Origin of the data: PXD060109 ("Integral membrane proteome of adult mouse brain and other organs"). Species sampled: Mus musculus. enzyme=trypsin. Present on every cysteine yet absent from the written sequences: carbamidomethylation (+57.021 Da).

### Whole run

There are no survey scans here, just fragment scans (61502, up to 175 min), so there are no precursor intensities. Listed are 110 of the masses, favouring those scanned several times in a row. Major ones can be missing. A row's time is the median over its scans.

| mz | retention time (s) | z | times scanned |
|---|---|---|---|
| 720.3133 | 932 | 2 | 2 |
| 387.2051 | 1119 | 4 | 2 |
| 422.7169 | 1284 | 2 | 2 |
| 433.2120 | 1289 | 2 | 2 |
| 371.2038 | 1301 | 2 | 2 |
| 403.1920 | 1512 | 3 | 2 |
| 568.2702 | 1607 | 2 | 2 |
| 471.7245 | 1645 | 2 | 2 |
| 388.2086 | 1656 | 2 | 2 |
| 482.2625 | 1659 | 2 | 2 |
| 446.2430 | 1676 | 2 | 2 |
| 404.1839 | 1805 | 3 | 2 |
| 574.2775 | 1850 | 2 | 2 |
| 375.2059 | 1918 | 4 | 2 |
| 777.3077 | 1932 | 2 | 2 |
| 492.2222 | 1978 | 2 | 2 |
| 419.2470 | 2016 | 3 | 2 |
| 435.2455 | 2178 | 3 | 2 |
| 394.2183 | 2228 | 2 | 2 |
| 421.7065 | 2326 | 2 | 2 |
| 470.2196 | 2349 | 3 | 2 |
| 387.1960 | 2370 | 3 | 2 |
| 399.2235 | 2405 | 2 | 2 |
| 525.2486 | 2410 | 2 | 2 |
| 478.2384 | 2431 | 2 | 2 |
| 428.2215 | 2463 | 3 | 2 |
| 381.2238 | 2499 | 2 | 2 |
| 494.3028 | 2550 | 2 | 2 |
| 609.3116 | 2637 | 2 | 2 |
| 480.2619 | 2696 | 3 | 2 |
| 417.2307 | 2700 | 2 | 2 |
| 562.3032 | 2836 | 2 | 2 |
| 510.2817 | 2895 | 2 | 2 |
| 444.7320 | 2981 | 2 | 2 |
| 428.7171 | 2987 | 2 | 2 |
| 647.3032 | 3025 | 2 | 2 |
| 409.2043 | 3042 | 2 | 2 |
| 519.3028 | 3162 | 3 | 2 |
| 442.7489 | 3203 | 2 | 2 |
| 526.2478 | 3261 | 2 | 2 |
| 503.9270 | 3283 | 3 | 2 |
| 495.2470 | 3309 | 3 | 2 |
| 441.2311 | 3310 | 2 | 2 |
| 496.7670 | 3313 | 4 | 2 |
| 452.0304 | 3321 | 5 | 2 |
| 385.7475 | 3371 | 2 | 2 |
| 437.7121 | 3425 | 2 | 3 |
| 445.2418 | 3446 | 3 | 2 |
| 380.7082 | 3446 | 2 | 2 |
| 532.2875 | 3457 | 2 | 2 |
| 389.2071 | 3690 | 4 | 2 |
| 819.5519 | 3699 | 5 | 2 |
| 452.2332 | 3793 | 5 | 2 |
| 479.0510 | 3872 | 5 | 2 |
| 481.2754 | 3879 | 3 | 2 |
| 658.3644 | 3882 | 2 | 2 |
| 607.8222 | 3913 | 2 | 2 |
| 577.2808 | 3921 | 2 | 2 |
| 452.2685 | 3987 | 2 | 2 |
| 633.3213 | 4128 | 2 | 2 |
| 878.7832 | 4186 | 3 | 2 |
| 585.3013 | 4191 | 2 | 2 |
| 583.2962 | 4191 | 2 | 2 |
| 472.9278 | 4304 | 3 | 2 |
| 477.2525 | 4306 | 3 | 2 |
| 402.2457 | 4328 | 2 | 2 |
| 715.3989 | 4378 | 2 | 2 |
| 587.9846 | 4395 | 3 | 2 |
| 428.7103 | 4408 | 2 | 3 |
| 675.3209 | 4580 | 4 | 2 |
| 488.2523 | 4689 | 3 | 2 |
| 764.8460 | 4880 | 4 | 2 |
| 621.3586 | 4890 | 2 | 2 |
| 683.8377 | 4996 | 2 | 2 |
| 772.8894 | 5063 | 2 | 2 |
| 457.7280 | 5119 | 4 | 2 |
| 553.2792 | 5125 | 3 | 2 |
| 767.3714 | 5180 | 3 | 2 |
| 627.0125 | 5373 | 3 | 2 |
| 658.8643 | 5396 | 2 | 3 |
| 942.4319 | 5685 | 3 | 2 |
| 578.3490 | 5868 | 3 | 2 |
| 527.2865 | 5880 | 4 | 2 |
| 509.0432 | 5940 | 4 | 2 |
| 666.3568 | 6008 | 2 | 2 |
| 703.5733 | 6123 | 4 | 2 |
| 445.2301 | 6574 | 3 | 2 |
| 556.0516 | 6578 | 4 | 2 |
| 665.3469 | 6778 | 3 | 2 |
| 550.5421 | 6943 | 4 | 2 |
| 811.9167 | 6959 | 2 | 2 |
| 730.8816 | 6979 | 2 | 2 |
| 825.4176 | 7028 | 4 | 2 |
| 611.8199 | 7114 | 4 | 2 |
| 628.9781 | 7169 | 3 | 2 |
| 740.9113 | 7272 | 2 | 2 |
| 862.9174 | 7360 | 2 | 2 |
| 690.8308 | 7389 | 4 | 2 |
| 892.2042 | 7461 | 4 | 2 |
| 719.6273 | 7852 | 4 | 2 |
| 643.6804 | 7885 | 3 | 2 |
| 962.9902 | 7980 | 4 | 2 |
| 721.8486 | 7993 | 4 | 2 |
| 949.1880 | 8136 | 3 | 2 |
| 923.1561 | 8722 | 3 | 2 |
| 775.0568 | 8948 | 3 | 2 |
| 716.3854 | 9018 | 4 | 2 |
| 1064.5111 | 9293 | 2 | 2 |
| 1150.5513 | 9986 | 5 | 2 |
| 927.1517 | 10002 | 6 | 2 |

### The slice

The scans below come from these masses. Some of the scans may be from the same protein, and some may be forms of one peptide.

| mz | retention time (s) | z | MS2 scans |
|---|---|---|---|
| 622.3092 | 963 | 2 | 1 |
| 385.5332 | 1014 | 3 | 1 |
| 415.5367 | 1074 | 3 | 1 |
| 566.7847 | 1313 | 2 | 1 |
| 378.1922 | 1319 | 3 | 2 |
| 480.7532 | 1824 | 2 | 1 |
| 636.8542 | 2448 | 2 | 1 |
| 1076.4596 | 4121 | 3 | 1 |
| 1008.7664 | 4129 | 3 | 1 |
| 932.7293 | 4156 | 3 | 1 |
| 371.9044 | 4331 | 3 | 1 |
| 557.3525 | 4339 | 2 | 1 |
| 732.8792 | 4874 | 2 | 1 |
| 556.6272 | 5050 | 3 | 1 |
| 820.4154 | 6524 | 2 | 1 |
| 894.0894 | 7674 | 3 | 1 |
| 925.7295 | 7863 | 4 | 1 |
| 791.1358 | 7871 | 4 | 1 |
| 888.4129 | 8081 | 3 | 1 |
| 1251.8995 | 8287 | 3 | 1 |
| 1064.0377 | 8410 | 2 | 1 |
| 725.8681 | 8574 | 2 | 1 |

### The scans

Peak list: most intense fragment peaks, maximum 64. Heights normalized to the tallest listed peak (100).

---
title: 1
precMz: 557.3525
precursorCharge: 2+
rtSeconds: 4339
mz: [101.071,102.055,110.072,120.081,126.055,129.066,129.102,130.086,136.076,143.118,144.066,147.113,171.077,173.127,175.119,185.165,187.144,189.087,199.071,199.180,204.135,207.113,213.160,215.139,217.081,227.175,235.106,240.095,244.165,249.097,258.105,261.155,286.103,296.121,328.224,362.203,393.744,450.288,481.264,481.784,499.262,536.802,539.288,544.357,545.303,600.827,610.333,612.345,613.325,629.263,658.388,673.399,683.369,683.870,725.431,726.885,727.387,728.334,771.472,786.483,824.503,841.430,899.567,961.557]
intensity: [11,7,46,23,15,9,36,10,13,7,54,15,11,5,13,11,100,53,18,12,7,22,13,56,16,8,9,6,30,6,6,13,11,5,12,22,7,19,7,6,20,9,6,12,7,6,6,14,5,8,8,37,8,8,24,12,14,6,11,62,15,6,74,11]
Matched peaks: 147.113 y(1) +K, 544.357 y(4) +QLR, 673.399 y(5) +E, 786.483 y(6) +L, 393.744 y(6)^2, 899.567 y(7) +I, 450.288 y(7)^2, 215.139 b(2) +TI, 328.224 b(3) +I, 129.102 y(1)-H2O, 130.086 y(1)-NH3, 187.144 a(2), 101.071 Q immonium, 102.055 E immonium
Hits:
1. TIILEQLRK (99%)

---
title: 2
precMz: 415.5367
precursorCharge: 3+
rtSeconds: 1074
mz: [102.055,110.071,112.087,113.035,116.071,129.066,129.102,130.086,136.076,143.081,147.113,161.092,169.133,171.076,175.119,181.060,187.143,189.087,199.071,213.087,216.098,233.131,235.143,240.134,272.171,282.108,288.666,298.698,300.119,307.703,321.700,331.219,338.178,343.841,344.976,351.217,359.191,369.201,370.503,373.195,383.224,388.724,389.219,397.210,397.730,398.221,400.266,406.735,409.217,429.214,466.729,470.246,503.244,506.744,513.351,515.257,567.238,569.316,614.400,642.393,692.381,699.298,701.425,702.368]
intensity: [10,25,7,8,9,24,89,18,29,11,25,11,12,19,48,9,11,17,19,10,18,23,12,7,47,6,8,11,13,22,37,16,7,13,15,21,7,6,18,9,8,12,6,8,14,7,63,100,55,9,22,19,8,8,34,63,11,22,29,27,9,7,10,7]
Matched peaks: 175.119 y(1) +R, 331.219 y(2) +R, 338.178 y(5)^2 +TQN(+0.98), 409.217 y(7)^2 +AA, 466.729 y(8)^2 +D, 515.257 y(9)^2 +P, 343.841 y(9)^3, 216.098 b(2) +TN, 429.214 y(3)-NH3, 506.744 y(9)-NH3^2, 199.071 b(2)-NH3, 112.087 R-NH3 immonium
Hits:
1. TNPDAATQN(+0.98)RR (90%)
2. TNPDAATQ(+0.98)NRR (5%)
Too few site-determining ions to place the modification firmly.

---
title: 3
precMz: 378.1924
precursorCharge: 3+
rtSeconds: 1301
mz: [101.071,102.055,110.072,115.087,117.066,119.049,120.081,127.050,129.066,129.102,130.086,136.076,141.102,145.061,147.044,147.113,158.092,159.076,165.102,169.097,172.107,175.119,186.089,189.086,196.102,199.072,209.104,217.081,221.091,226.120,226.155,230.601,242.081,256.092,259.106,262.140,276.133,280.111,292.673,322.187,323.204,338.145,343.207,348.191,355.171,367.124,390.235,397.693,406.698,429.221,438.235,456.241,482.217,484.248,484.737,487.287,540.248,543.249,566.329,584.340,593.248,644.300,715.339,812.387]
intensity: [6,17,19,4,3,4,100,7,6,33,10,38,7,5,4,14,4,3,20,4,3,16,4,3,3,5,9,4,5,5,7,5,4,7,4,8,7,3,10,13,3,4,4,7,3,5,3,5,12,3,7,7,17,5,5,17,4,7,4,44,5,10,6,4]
Matched peaks: 147.113 y(1) +K, 262.140 y(2) +D, 390.235 y(3) +K, 487.287 y(4) +P, 584.340 y(5) +P, 292.673 y(5)^2, 429.221 y(8)^2 +GSE, 276.133 b(2) +FQ, 129.102 y(1)-H2O, 130.086 y(1)-NH3, 566.329 y(5)-H2O, 348.191 y(6)-H2O^2, 484.248 y(9)-H2O^2, 484.737 y(9)-NH3^2, 259.106 b(2)-NH3, 438.235 internal PPKD, 101.071 Q immonium, 102.055 E immonium, 120.081 F immonium
Hits:
1. FQGSEPPKDK (99%)
Probably mixed in: YGTPATSGHDK (3+), giving 221.091 b(2), 543.249 y(5), 644.300 y(6), 715.339 y(7), 812.387 y(8)

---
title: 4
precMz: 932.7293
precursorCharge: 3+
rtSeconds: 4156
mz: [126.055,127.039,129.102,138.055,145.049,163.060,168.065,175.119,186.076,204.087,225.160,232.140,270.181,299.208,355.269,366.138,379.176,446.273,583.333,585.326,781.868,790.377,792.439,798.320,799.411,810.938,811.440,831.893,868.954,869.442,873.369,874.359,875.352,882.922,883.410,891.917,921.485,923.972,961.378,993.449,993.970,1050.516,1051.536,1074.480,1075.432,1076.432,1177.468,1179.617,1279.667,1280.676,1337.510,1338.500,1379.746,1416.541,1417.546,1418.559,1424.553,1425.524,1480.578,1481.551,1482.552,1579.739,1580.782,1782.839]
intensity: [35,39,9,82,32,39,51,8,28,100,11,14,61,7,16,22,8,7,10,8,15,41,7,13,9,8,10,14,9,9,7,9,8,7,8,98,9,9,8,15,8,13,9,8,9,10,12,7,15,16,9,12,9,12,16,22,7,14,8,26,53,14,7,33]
Matched peaks: 175.119 y(1) +R, 232.140 y(2) +G, 446.273 y(4) +TL, 583.333 y(5) +H, 799.411 y(7) +TD, 138.055 HexNAc fragment oxonium, 168.065 HexNAc-2H2O oxonium, 186.076 HexNAc-H2O oxonium, 204.087 HexNAc oxonium, 366.138 HexHexNAc oxonium, 790.377 Y0^2, 891.917 Y1^2, 993.449 Y2^2, 1074.480 Y3^2, 1579.739 Y0, 1782.839 Y1
Hits:
1. IQDFN(+1216.42)YTDHTLGR (90%)

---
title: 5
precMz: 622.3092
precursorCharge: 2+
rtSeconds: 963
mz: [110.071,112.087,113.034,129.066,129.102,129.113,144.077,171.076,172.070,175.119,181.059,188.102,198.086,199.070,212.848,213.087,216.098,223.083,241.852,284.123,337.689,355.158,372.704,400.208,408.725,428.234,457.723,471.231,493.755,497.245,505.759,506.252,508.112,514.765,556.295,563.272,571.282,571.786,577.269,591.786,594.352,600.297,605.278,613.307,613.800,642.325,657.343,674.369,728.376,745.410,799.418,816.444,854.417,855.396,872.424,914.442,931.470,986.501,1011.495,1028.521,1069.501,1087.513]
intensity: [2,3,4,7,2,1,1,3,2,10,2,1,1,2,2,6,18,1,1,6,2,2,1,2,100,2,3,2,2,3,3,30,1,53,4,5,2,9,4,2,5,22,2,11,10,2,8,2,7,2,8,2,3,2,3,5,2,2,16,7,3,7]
Against scan 2, the neutral mass is about 0.98 Da lighter. Recurring here: scan 2's b(2) and y(1). Moved by the same mass, divided by the ion's charge: that scan's y(5)^2 to 337.689, y(7)^2 to 408.725, y(9)^2 to 514.765.
Matched peaks: 175.119 y(1) +R, 674.369 y(5), 337.689 y(5)^2, 745.410 y(6) +A, 816.444 y(7) +A, 408.725 y(7)^2, 931.470 y(8) +D, 1028.521 y(9) +P, 514.765 y(9)^2, 571.786 y(10)^2 +N, 216.098 b(2) +TN, 1069.501 b(10), 428.234 y(3)-NH3, 556.295 y(4)-NH3, 657.343 y(5)-NH3, 728.376 y(6)-NH3, 799.418 y(7)-NH3, 400.208 y(7)-NH3^2, 914.442 y(8)-NH3, 457.723 y(8)-NH3^2, 1011.495 y(9)-NH3, 505.759 y(9)-H2O^2, 506.252 y(9)-NH3^2, 563.272 y(10)-NH3^2, 198.086 b(2)-H2O, 199.070 b(2)-NH3, 188.102 a(2), 613.307 prec-H2O^2, 613.800 prec-NH3^2, 213.087 internal PD, 284.123 internal PDA, 355.158 internal PDAA, 112.087 R-NH3 immonium, 129.113 R immonium
Hits:
1. TNPDAATQNRR (99%)

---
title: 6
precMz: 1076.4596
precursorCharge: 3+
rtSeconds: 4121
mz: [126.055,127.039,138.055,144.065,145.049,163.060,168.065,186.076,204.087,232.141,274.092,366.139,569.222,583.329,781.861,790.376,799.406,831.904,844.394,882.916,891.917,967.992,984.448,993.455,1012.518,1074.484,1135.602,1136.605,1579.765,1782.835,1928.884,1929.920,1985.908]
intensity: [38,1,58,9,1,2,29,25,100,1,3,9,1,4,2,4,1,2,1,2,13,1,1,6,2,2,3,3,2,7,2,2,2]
Matched peaks: 232.141 y(2) +GR, 583.329 y(5) +HTL, 799.406 y(7) +TD, 138.055 HexNAc fragment oxonium, 144.065 HexNAc fragment oxonium, 168.065 HexNAc-2H2O oxonium, 186.076 HexNAc-H2O oxonium, 204.087 HexNAc oxonium, 366.139 HexHexNAc oxonium, 790.376 Y0^2, 891.917 Y1^2, 993.455 Y2^2, 1074.484 Y3^2, 1579.765 Y0, 1782.835 Y1, 1928.884 Y1+Fuc, 1985.908 Y2
Hits:
1. IQDFN(+1647.61)YTDHTLGR (90%)

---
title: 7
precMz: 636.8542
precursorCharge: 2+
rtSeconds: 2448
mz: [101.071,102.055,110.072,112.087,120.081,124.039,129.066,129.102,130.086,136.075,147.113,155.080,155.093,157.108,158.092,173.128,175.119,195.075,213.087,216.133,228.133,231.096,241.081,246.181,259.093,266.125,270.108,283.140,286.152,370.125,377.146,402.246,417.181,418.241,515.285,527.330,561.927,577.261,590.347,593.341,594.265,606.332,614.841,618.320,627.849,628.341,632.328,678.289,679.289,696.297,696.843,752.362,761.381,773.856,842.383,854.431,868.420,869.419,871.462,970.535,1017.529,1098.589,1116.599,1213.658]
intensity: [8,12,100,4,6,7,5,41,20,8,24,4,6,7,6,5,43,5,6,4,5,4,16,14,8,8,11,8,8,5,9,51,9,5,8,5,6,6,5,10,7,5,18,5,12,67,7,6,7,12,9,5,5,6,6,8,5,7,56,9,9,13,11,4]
Matched peaks: 175.119 y(1) +R, 402.246 y(3) +VQ, 1017.529 y(9), 1116.599 y(10) +V, 527.330 b(5), 871.462 b(8) +TQD, 970.535 b(9) +V, 1098.589 b(10) +Q, 157.108 y(1)-H2O, 158.092 y(1)-NH3, 286.152 y(2)-NH3, 854.431 b(8)-NH3, 627.849 prec-H2O^2, 628.341 prec-NH3^2, 101.071 Q immonium, 112.087 R-NH3 immonium
Hits:
1. RVGTLTQDVQR (99%)

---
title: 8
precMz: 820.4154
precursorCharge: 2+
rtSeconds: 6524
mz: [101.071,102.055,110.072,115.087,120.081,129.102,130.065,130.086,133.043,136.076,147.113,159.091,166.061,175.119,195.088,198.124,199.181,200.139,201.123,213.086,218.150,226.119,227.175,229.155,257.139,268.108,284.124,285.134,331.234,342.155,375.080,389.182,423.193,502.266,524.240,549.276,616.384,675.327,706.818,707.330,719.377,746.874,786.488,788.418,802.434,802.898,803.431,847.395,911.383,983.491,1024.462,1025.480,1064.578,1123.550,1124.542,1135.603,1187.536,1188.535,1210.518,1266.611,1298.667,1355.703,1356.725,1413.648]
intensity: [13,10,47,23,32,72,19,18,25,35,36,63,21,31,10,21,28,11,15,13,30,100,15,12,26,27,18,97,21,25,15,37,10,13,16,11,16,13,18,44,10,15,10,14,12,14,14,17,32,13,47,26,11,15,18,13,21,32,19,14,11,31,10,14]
Matched peaks: 147.113 y(1) +K, 218.150 y(2) +A, 331.234 y(3) +I, 616.384 y(5) +WV, 786.488 y(7) +GI, 1064.578 y(9) +YD, 1135.603 y(10) +A, 1298.667 y(11) +Y, 1355.703 y(12) +G, 746.874 y(13)^2 +H, 285.134 b(2) +FH, 342.155 b(3) +G, 911.383 b(8), 1024.462 b(9) +I, 1210.518 b(10) +W, 129.102 y(1)-H2O, 130.086 y(1)-NH3, 200.139 y(2)-H2O, 201.123 y(2)-NH3, 257.139 a(2), 195.088 internal HG, 110.072 H immonium, 120.081 F immonium, 136.076 Y immonium, 159.091 W immonium
Hits:
1. FHGYAYDGIWVIAK (99%)

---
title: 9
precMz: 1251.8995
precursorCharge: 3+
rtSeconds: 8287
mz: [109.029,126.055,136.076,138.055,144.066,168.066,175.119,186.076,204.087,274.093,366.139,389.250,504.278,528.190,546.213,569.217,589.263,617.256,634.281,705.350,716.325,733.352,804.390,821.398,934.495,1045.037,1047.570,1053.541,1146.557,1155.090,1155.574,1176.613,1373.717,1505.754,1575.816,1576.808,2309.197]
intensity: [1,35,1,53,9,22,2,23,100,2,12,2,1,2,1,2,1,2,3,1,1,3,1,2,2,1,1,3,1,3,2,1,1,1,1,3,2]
Matched peaks: -
Hits: unassigned

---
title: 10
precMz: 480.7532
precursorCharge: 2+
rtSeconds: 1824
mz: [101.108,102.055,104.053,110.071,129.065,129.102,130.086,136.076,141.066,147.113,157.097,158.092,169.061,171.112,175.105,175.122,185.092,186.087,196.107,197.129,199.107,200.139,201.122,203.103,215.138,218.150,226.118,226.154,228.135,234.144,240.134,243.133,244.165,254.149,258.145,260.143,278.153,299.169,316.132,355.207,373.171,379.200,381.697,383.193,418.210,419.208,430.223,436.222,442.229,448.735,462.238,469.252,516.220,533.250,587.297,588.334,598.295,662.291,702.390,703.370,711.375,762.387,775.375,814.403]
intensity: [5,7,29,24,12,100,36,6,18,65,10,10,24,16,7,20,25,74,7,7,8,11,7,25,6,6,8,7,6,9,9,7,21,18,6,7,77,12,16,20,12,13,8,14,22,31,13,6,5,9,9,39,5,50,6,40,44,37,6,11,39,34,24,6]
Matched peaks: 147.113 y(1) +K, 244.165 y(2) +P, 588.334 y(5) +SEK, 703.370 y(6) +D, 258.145 b(2) +KE, 373.171 b(3) +D, 814.403 b(7), 129.102 y(1)-H2O, 130.086 y(1)-NH3, 226.154 y(2)-H2O, 240.134 b(2)-H2O, 101.108 a(1), 102.055 E immonium
Hits:
1. KEDSEKPK (90%)

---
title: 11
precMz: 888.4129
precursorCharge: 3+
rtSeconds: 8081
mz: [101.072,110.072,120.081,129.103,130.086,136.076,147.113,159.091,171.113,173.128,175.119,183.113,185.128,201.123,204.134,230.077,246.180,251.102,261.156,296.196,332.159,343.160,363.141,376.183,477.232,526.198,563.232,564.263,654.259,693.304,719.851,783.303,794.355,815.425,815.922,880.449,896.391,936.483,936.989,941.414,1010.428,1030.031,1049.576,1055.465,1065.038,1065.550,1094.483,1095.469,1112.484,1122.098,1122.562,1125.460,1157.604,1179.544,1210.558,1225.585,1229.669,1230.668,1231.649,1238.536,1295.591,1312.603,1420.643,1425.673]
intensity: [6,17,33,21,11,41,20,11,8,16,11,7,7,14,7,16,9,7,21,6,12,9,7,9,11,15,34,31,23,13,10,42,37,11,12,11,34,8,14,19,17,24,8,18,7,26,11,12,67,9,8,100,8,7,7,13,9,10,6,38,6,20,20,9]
Matched peaks: 147.113 y(1) +K, 204.134 y(2) +G, 261.156 y(3) +G, 376.183 y(4) +D, 477.232 y(5) +T, 564.263 y(6) +S, 693.304 y(7) +E, 794.355 y(8) +T, 941.414 y(9) +F, 1055.465 y(10) +N, 1112.484 y(11) +G, 1225.585 y(12) +L, 1312.603 y(13) +S, 1425.673 y(14) +L, 363.141 b(3) +(-17.03)-QNH, 526.198 b(4) +Y, 654.259 b(5) +Q, 783.303 b(6) +E, 896.391 b(7) +L, 1010.428 b(8) +N, 1125.460 b(9) +D, 563.232 b(9)^2, 1238.536 b(10) +I, 129.103 y(1)-H2O, 130.086 y(1)-NH3, 1094.483 y(11)-H2O, 1095.469 y(11)-NH3, 1295.591 y(13)-NH3, 1210.558 y(22)-H2O^2, 1420.643 b(12)-H2O, 171.113 internal LG, 173.128 internal LS-CO, 183.113 internal LS-H2O, 201.123 internal LS, 230.077 internal ND, 343.160 internal LND, 101.072 Q immonium, 110.072 H immonium, 120.081 F immonium, 136.076 Y immonium
Hits:
1. (-17.03)-QNHYQELNDILSLGNFTESTDGGK (99%)

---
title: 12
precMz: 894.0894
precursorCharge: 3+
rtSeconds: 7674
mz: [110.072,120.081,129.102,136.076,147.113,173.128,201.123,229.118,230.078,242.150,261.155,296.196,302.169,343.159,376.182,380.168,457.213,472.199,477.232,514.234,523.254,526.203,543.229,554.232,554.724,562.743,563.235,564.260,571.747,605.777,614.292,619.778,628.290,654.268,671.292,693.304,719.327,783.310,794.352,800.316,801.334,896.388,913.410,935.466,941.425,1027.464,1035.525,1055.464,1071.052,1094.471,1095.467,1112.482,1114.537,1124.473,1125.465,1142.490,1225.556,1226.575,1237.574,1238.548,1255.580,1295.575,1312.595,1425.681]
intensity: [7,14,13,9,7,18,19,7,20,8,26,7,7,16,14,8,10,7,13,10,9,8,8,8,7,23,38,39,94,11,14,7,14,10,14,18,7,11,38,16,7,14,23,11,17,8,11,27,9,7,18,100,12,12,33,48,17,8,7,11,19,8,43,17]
Compared with scan 11, this peptide measures about 17.03 Da heavier. The peaks in common include that scan's y(6), y(7), y(8), y(9), y(10), y(11), y(13) and y(14). Moved by the same mass: that scan's b(3) to 380.168, b(4) to 543.229, b(5) to 671.292, b(7) to 913.410, b(8) to 1027.464.
Matched peaks: 147.113 y(1) +K, 261.155 y(3) +GG, 376.182 y(4) +D, 477.232 y(5) +T, 564.260 y(6) +S, 693.304 y(7) +E, 794.352 y(8) +T, 941.425 y(9) +F, 1055.464 y(10) +N, 1112.482 y(11) +G, 1225.556 y(12) +L, 1312.595 y(13) +S, 1425.681 y(14) +L, 380.168 b(3) +QNH, 543.229 b(4) +Y, 671.292 b(5) +Q, 913.410 b(7) +EL, 457.213 b(7)^2, 1027.464 b(8) +N, 514.234 b(8)^2, 1142.490 b(9) +D, 571.747 b(9)^2, 1255.580 b(10) +I, 628.290 b(10)^2, 129.102 y(1)-H2O, 1094.471 y(11)-H2O, 1095.467 y(11)-NH3, 1295.575 y(13)-NH3, 526.203 b(4)-NH3, 654.268 b(5)-NH3, 783.310 b(6)-NH3, 896.388 b(7)-NH3, 1124.473 b(9)-H2O, 1125.465 b(9)-NH3, 562.743 b(9)-H2O^2, 563.235 b(9)-NH3^2, 1237.574 b(10)-H2O, 1238.548 b(10)-NH3, 619.778 b(10)-NH3^2, 173.128 internal LS-CO, 201.123 internal LS, 229.118 internal DI, 230.078 internal ND, 343.159 internal LND, 110.072 H immonium, 120.081 F immonium, 136.076 Y immonium
Hits:
1. QNHYQELNDILSLGNFTESTDGGK (99%)

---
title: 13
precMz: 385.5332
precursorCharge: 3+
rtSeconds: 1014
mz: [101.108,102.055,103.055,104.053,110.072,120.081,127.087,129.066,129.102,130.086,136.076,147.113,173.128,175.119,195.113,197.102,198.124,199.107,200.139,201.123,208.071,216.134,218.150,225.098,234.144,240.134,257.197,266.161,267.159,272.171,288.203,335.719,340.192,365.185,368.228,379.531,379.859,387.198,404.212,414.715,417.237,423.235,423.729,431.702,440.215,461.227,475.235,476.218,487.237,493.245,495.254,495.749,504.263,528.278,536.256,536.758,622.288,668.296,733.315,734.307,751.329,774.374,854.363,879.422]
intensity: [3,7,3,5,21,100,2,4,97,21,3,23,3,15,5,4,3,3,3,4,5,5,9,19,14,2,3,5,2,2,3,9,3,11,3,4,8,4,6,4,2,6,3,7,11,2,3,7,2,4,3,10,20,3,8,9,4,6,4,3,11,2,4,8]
Matched peaks: 147.113 y(1) +K, 234.144 y(2) +S, 365.185 y(3) +M, 493.245 y(4) +Q, 622.288 y(5) +E, 751.329 y(6) +E, 879.422 y(7) +K, 440.215 y(7)^2, 504.263 y(8)^2 +K, 267.159 b(4)^2, 461.227 b(7)^2 +EQM, 129.102 y(1)-H2O, 130.086 y(1)-NH3, 216.134 y(2)-H2O, 475.235 y(4)-H2O, 476.218 y(4)-NH3, 733.315 y(6)-H2O, 734.307 y(6)-NH3, 431.702 y(7)-NH3^2, 495.254 y(8)-H2O^2, 387.198 b(6)-NH3^2, 379.531 prec-H2O^3, 379.859 prec-NH3^3, 257.197 internal KK, 101.108 K immonium, 102.055 E immonium, 104.053 M immonium, 120.081 F immonium
Hits:
1. FKKEEQMSK (99%)

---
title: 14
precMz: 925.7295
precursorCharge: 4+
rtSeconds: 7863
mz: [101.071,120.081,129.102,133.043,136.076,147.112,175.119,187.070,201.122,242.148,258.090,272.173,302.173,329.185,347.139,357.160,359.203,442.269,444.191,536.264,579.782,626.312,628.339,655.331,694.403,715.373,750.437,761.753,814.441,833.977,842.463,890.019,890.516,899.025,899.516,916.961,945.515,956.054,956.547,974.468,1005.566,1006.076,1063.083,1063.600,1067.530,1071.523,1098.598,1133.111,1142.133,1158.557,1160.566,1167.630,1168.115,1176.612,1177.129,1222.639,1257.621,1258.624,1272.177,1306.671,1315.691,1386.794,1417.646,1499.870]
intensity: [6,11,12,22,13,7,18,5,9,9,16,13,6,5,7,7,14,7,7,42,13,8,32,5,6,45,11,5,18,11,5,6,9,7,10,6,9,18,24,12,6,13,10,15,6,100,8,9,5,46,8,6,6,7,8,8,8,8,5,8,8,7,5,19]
Matched peaks: 175.119 y(1) +R, 272.173 y(2) +P, 359.203 y(3) +S, 628.339 y(6) +PTA, 715.373 y(7) +S, 814.441 y(8) +V, 974.468 y(9) +C, 1071.523 y(10) +P, 536.264 y(10)^2, 1158.557 y(11) +S, 579.782 y(11)^2, 1257.621 y(12) +V, 1417.646 y(13) +C, 201.122 b(2) +LS, 442.269 b(4) +LQ, 1386.794 b(12), 1499.870 b(13) +L, 750.437 b(13)^2, 899.025 b(16)^2 +PSI, 956.054 b(18)^2 +GG, 1005.566 b(19)^2 +V, 1063.083 b(20)^2 +D, 1098.598 b(21)^2 +A, 1142.133 b(22)^2 +S, 761.753 b(22)^3, 833.977 b(15)-NH3^2, 890.019 b(16)-H2O^2, 890.516 b(16)-NH3^2, 1133.111 b(22)-H2O^2, 1306.671 b(25)-NH3^2, 187.070 internal DA, 242.148 internal LQ, 258.090 internal PC, 347.139 internal SCV, 357.160 internal PCV, 444.191 internal CVSP, 101.071 Q immonium, 133.043 C(cam) immonium, 136.076 Y immonium, 956.547 b(18)^2 iso1, 1006.076 b(19)^2 iso1, 1258.624 y(12) iso1
Hits:
1. LSLQLPILHHAYLPSIGGVDASCVSPCVSPTASPR (99%)

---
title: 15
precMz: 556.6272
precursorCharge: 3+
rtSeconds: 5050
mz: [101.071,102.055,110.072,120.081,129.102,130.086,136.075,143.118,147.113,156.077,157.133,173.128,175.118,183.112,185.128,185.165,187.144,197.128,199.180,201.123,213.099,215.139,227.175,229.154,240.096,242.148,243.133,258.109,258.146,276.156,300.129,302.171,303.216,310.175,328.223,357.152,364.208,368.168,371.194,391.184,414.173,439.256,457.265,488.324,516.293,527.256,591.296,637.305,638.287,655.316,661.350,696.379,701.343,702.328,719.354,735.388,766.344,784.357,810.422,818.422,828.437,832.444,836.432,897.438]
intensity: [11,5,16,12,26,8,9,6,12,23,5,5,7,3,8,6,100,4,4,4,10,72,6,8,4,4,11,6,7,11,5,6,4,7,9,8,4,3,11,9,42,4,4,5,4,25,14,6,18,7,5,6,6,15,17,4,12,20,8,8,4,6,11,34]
Matched peaks: 147.113 y(1) +K, 276.156 y(2) +E, 391.184 y(3) +D, 591.296 y(5) +SI, 719.354 y(6) +Q, 832.444 y(7) +I, 488.324 b(4), 735.388 b(6) +SC, 836.432 b(7) +T, 129.102 y(1)-H2O, 130.086 y(1)-NH3, 258.146 y(2)-H2O, 701.343 y(6)-H2O, 702.328 y(6)-NH3, 818.422 b(7)-H2O, 101.071 Q immonium, 102.055 E immonium, 120.081 F immonium
Hits:
1. KLFVSCTIQSIDEK (99%)

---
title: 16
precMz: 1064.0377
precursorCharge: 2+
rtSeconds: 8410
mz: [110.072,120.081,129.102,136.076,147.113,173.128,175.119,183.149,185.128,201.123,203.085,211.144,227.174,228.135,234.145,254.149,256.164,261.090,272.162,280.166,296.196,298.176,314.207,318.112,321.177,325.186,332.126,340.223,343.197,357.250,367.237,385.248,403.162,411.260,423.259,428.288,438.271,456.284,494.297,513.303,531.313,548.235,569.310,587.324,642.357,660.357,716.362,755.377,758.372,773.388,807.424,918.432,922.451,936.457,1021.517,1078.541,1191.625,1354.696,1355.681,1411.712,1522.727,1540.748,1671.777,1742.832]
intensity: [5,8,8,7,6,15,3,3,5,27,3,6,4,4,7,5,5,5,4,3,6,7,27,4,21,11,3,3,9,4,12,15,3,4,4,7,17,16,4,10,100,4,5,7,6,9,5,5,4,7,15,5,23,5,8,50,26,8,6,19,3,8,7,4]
Matched peaks: 147.113 y(1) +K, 234.145 y(2) +S, 321.177 y(3) +S, 531.313 y(5) +PL, 660.357 y(6) +E, 807.424 y(7) +F, 922.451 y(8) +D, 1021.517 y(9) +V, 1078.541 y(10) +G, 1191.625 y(11) +I, 1354.696 y(12) +Y, 1411.712 y(13) +G, 1540.748 y(14) +E, 1671.777 y(15) +M, 1742.832 y(16) +A, 201.123 b(2) +SL, 314.207 b(3) +L, 385.248 b(4) +A, 456.284 b(5) +A, 587.324 b(6) +M, 716.362 b(7) +E, 773.388 b(8) +G, 936.457 b(9) +Y, 129.102 y(1)-H2O, 513.303 y(5)-H2O, 1522.727 y(14)-H2O, 296.196 b(3)-H2O, 367.237 b(4)-H2O, 438.271 b(5)-H2O, 569.310 b(6)-H2O, 755.377 b(8)-H2O, 918.432 b(9)-H2O, 173.128 a(2), 357.250 a(4), 428.288 a(5), 183.149 internal PL-CO, 185.128 internal LA, 203.085 internal AM, 211.144 internal PL, 227.174 internal LL, 256.164 internal LAA, 261.090 internal ME, 280.166 internal PLS-H2O, 298.176 internal PLS, 318.112 internal MEG, 332.126 internal AME, 403.162 internal AAME, 120.081 F immonium, 136.076 Y immonium
Hits:
1. SLLAAMEGYIGVDFEPLSSK (99%)

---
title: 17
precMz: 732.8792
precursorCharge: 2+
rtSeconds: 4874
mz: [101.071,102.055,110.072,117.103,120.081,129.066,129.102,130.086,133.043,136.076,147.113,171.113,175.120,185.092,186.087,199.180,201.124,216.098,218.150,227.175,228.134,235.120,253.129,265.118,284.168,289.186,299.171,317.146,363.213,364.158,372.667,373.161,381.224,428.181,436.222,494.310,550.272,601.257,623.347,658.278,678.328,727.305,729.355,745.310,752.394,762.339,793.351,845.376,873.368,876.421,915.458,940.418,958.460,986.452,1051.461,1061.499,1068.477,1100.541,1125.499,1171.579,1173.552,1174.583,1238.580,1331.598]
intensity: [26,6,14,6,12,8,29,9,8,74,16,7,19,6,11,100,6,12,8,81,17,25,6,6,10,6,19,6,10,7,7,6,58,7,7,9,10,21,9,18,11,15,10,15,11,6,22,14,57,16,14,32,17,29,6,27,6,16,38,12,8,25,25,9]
Matched peaks: 147.113 y(1) +K, 218.150 y(2) +A, 289.186 y(3) +A, 436.222 y(4) +M(+15.99), 678.328 y(6) +QN, 793.351 y(7) +D, 940.418 y(8) +F, 1068.477 y(9) +Q, 1125.499 y(10) +G, 1238.580 y(11) +L, 227.175 b(2) +II, 129.102 y(1)-H2O, 130.086 y(1)-NH3, 201.124 y(2)-NH3, 729.355 y(7)-CH4SO, 876.421 y(8)-CH4SO, 1061.499 y(10)-CH4SO, 1174.583 y(11)-CH4SO, 199.180 a(2), 299.171 internal LGQ, 101.071 Q immonium, 120.081 F immonium
Hits:
1. IILGQFDQNM(+15.99)AAK (99%)

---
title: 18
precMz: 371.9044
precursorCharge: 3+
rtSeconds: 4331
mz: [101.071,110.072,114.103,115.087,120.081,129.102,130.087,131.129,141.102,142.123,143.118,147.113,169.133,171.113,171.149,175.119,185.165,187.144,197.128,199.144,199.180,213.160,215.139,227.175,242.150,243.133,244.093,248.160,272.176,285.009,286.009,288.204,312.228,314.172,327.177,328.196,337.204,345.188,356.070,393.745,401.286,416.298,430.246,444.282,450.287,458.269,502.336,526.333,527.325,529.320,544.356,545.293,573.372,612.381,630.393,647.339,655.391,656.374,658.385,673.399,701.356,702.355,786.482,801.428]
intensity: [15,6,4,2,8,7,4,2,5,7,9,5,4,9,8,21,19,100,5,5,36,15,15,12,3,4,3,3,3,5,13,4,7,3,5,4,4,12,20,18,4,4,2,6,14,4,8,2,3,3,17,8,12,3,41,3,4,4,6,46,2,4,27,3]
Same neutral mass as scan 1, at another charge and at about the same time. Recurring here: that scan's b(2), y(1), y(4), y(5), y(6), y(6)^2 and y(7)^2.
Matched peaks: 147.113 y(1) +K, 416.298 y(3) +LR, 544.356 y(4) +Q, 673.399 y(5) +E, 337.204 y(5)^2, 786.482 y(6) +L, 393.745 y(6)^2, 450.287 y(7)^2 +I, 215.139 b(2) +TI, 129.102 y(1)-H2O, 130.087 y(1)-NH3, 527.325 y(4)-NH3, 655.391 y(5)-H2O, 656.374 y(5)-NH3, 328.196 y(5)-H2O^2, 197.128 b(2)-H2O, 187.144 a(2), 199.180 internal II-CO, 227.175 internal II, 242.150 internal QL, 243.133 internal LE, 101.071 Q immonium
Hits:
1. TIILEQLRK (99%)

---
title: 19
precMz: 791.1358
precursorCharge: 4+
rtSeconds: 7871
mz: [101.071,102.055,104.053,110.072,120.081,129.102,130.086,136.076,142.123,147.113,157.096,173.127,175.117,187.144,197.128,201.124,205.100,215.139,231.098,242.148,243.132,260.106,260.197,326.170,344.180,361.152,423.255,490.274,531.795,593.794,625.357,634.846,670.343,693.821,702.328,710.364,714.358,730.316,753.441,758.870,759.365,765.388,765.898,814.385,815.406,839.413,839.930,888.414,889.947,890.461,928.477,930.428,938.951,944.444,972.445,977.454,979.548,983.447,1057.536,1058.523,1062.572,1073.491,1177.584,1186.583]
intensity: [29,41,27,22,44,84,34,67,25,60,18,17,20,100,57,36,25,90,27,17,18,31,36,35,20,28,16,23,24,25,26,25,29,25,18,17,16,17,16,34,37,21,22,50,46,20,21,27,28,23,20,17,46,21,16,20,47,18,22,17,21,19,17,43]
Matched peaks: 147.113 y(1) +K, 260.197 y(2) +I, 423.255 y(3) +Y, 625.357 y(5) +TT, 753.441 y(6) +K, 979.548 y(8) +PE, 490.274 y(8)^2, 702.328 y(11)^2 +QDT(+79.97), 758.870 y(12)^2 +L, 888.414 y(14)^2 +MQ, 938.951 y(15)^2 +T, 215.139 b(2) +IT, 344.180 b(3) +E, 815.406 b(7), 1057.536 b(9) +LE, 1186.583 b(10) +E, 593.794 b(10)^2, 759.365 b(13)^2 +VTM, 129.102 y(1)-H2O, 130.086 y(1)-NH3, 1062.572 y(9)-H3PO4, 531.795 y(9)-H3PO4^2, 693.821 y(11)-NH3^2, 839.413 y(14)-H3PO4^2, 889.947 y(15)-H3PO4^2, 930.428 y(15)-NH3^2, 197.128 b(2)-H2O, 326.170 b(3)-H2O, 814.385 b(14)-H2O^2, 187.144 a(2), 173.127 internal VT-CO, 201.124 internal VT, 231.098 internal TE, 242.148 internal QL, 243.132 internal EL, 260.106 internal MQ, 361.152 internal TMQ, 101.071 Q immonium, 102.055 E immonium, 104.053 M immonium, 136.076 Y immonium
Hits:
1. ITELDKDLEEVTMQLQDT(+79.97)PEKTTYIK (99%)

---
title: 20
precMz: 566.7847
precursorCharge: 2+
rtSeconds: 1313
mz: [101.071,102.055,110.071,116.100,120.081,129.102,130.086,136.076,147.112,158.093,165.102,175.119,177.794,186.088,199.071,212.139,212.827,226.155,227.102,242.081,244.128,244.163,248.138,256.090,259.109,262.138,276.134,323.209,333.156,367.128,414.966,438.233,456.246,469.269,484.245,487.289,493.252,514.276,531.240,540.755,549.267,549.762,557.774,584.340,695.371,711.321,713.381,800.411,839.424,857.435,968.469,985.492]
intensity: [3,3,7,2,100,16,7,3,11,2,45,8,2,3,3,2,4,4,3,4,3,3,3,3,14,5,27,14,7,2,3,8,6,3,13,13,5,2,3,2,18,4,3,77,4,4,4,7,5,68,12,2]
The same neutral mass as scan 3, at another charge and at about the same time. Shared peaks include that scan's b(2), y(1), y(2), y(4) and y(5).
Matched peaks: 147.112 y(1) +K, 262.138 y(2) +D, 487.289 y(4) +PK, 584.340 y(5) +P, 713.381 y(6) +E, 800.411 y(7) +S, 857.435 y(8) +G, 985.492 y(9) +Q, 493.252 y(9)^2, 276.134 b(2) +FQ, 333.156 b(3) +G, 129.102 y(1)-H2O, 130.086 y(1)-NH3, 244.128 y(2)-H2O, 695.371 y(6)-H2O, 839.424 y(8)-H2O, 968.469 y(9)-NH3, 484.245 y(9)-H2O^2, 259.109 b(2)-NH3, 248.138 a(2), 557.774 prec-H2O^2, 158.093 internal QG-CO, 186.088 internal QG, 226.155 internal PK, 227.102 internal EP, 323.209 internal PPK, 438.233 internal PPKD, 101.071 Q immonium, 102.055 E immonium, 120.081 F immonium
Hits:
1. FQGSEPPKDK (99%)

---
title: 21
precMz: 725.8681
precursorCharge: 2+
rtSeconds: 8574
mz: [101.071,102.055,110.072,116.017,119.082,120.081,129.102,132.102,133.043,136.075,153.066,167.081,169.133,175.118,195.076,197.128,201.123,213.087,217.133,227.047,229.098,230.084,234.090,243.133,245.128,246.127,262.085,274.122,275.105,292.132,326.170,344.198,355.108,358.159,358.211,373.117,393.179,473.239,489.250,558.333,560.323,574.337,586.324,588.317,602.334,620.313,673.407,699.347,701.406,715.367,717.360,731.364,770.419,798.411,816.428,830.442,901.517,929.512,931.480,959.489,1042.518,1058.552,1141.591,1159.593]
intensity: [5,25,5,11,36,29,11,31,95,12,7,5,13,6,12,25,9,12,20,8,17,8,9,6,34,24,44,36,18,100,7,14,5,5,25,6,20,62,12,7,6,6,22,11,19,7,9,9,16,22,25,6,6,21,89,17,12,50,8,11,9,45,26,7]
Matched peaks: 132.102 y(1) +I, 292.132 y(2) +C, 393.179 y(3) +T, 197.128 b(2) +VP, 344.198 b(3) +F, 588.317 b(5) +PF, 701.406 b(6) +L, 816.428 b(7) +D, 929.512 b(8) +I, 1058.552 b(9) +E, 1159.593 b(10) +T, 274.122 y(2)-H2O, 798.411 b(7)-H2O, 1141.591 b(10)-H2O, 169.133 a(2), 560.323 a(5), 673.407 a(6), 901.517 a(8), 717.360 prec-NH3^2, 217.133 internal PF-CO, 234.090 internal TC-CO, 243.133 internal IE, 245.128 internal PF, 262.085 internal TC, 358.159 internal DIE, 358.211 internal PFL, 473.239 internal PFLD, 489.250 internal PFPF, 586.324 internal PFLDI, 602.334 internal PFPFL, 715.367 internal PFLDIE, 102.055 E immonium, 120.081 F immonium, 133.043 C(cam) immonium
Hits:
1. VPFPFLDIETCI (99%)

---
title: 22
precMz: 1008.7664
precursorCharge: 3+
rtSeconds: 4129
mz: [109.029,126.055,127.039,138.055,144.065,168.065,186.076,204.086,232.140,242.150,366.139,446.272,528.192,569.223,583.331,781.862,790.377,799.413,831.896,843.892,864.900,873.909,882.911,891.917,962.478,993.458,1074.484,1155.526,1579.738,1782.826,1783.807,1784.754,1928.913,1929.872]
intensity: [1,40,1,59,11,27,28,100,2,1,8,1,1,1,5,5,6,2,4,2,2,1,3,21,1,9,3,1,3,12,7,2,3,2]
Matched peaks: 232.140 y(2) +GR, 446.272 y(4) +TL, 583.331 y(5) +H, 799.413 y(7) +TD, 962.478 y(8) +Y, 242.150 b(2) +IQ, 138.055 HexNAc fragment oxonium, 144.065 HexNAc fragment oxonium, 168.065 HexNAc-2H2O oxonium, 186.076 HexNAc-H2O oxonium, 204.086 HexNAc oxonium, 366.139 HexHexNAc oxonium, 528.192 Hex2HexNAc oxonium, 790.377 Y0^2, 891.917 Y1^2, 993.458 Y2^2, 1074.484 Y3^2, 1579.738 Y0, 1782.826 Y1
Hits:
1. IQDFN(+1444.53)YTDHTLGR (90%)

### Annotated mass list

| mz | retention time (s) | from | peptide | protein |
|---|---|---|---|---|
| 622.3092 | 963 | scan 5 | TNPDAATQNRR | Gabbr2 |
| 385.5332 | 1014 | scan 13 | FKKEEQMSK | Them4 |
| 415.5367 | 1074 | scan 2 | TNPDAATQN(+0.98)RR (site uncertain) | Gabbr2 |
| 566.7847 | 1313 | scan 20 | FQGSEPPKDK | Gabbr2 |
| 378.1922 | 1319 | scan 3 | FQGSEPPKDK | Gabbr2 |
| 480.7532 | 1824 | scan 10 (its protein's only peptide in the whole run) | KEDSEKPK | Il18r1 (rests on one peptide) |
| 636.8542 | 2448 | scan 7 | RVGTLTQDVQR | Gabbr2 |
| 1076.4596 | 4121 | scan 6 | IQDFN(+1647.61)YTDHTLGR | Gabbr2 |
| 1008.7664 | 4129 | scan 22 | IQDFN(+1444.53)YTDHTLGR | Gabbr2 |
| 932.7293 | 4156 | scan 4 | IQDFN(+1216.42)YTDHTLGR | Gabbr2 |
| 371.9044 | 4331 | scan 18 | TIILEQLRK | Gabbr2 |
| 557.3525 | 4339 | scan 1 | TIILEQLRK | Gabbr2 |
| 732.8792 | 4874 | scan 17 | IILGQFDQNM(+15.99)AAK | Gabbr2 |
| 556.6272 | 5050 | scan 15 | KLFVSCTIQSIDEK | Them4 |
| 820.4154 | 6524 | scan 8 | FHGYAYDGIWVIAK | Gabbr2 |
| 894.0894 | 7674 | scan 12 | QNHYQELNDILSLGNFTESTDGGK | Gabbr2 |
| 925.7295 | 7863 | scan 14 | LSLQLPILHHAYLPSIGGVDASCVSPCVSPTASPR | Gabbr2 |
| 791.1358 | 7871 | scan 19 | ITELDKDLEEVTMQLQDT(+79.97)PEKTTYIK | Gabbr2 |
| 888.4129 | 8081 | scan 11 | (-17.03)-QNHYQELNDILSLGNFTESTDGGK | Gabbr2 |
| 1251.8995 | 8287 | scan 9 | unknown | - |
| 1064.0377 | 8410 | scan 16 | SLLAAMEGYIGVDFEPLSSK | Gabbr2 |
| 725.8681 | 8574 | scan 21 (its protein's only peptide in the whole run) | VPFPFLDIETCI | Slc1a2 (rests on one peptide) |

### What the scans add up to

- Scans 1, 2, 3, 4, 5, 6, 7, 8, 11, 12, 14, 16, 17, 18, 19, 20 and 22: 11 peptides of Gamma-aminobutyric acid type B receptor subunit 2 (Gabbr2, Q80T41). These scans cover residues 196-206, 249-261, 305-324, 353-366, 384-396, 457-475, 748-758, 801-850 and 891-925 of its 940 residues.
- Scans 13 and 15: 2 peptides of Acyl-coenzyme A thioesterase THEM4 (Them4, Q3UUI3). These scans cover residues 90-98 and 197-210 of its 230 residues.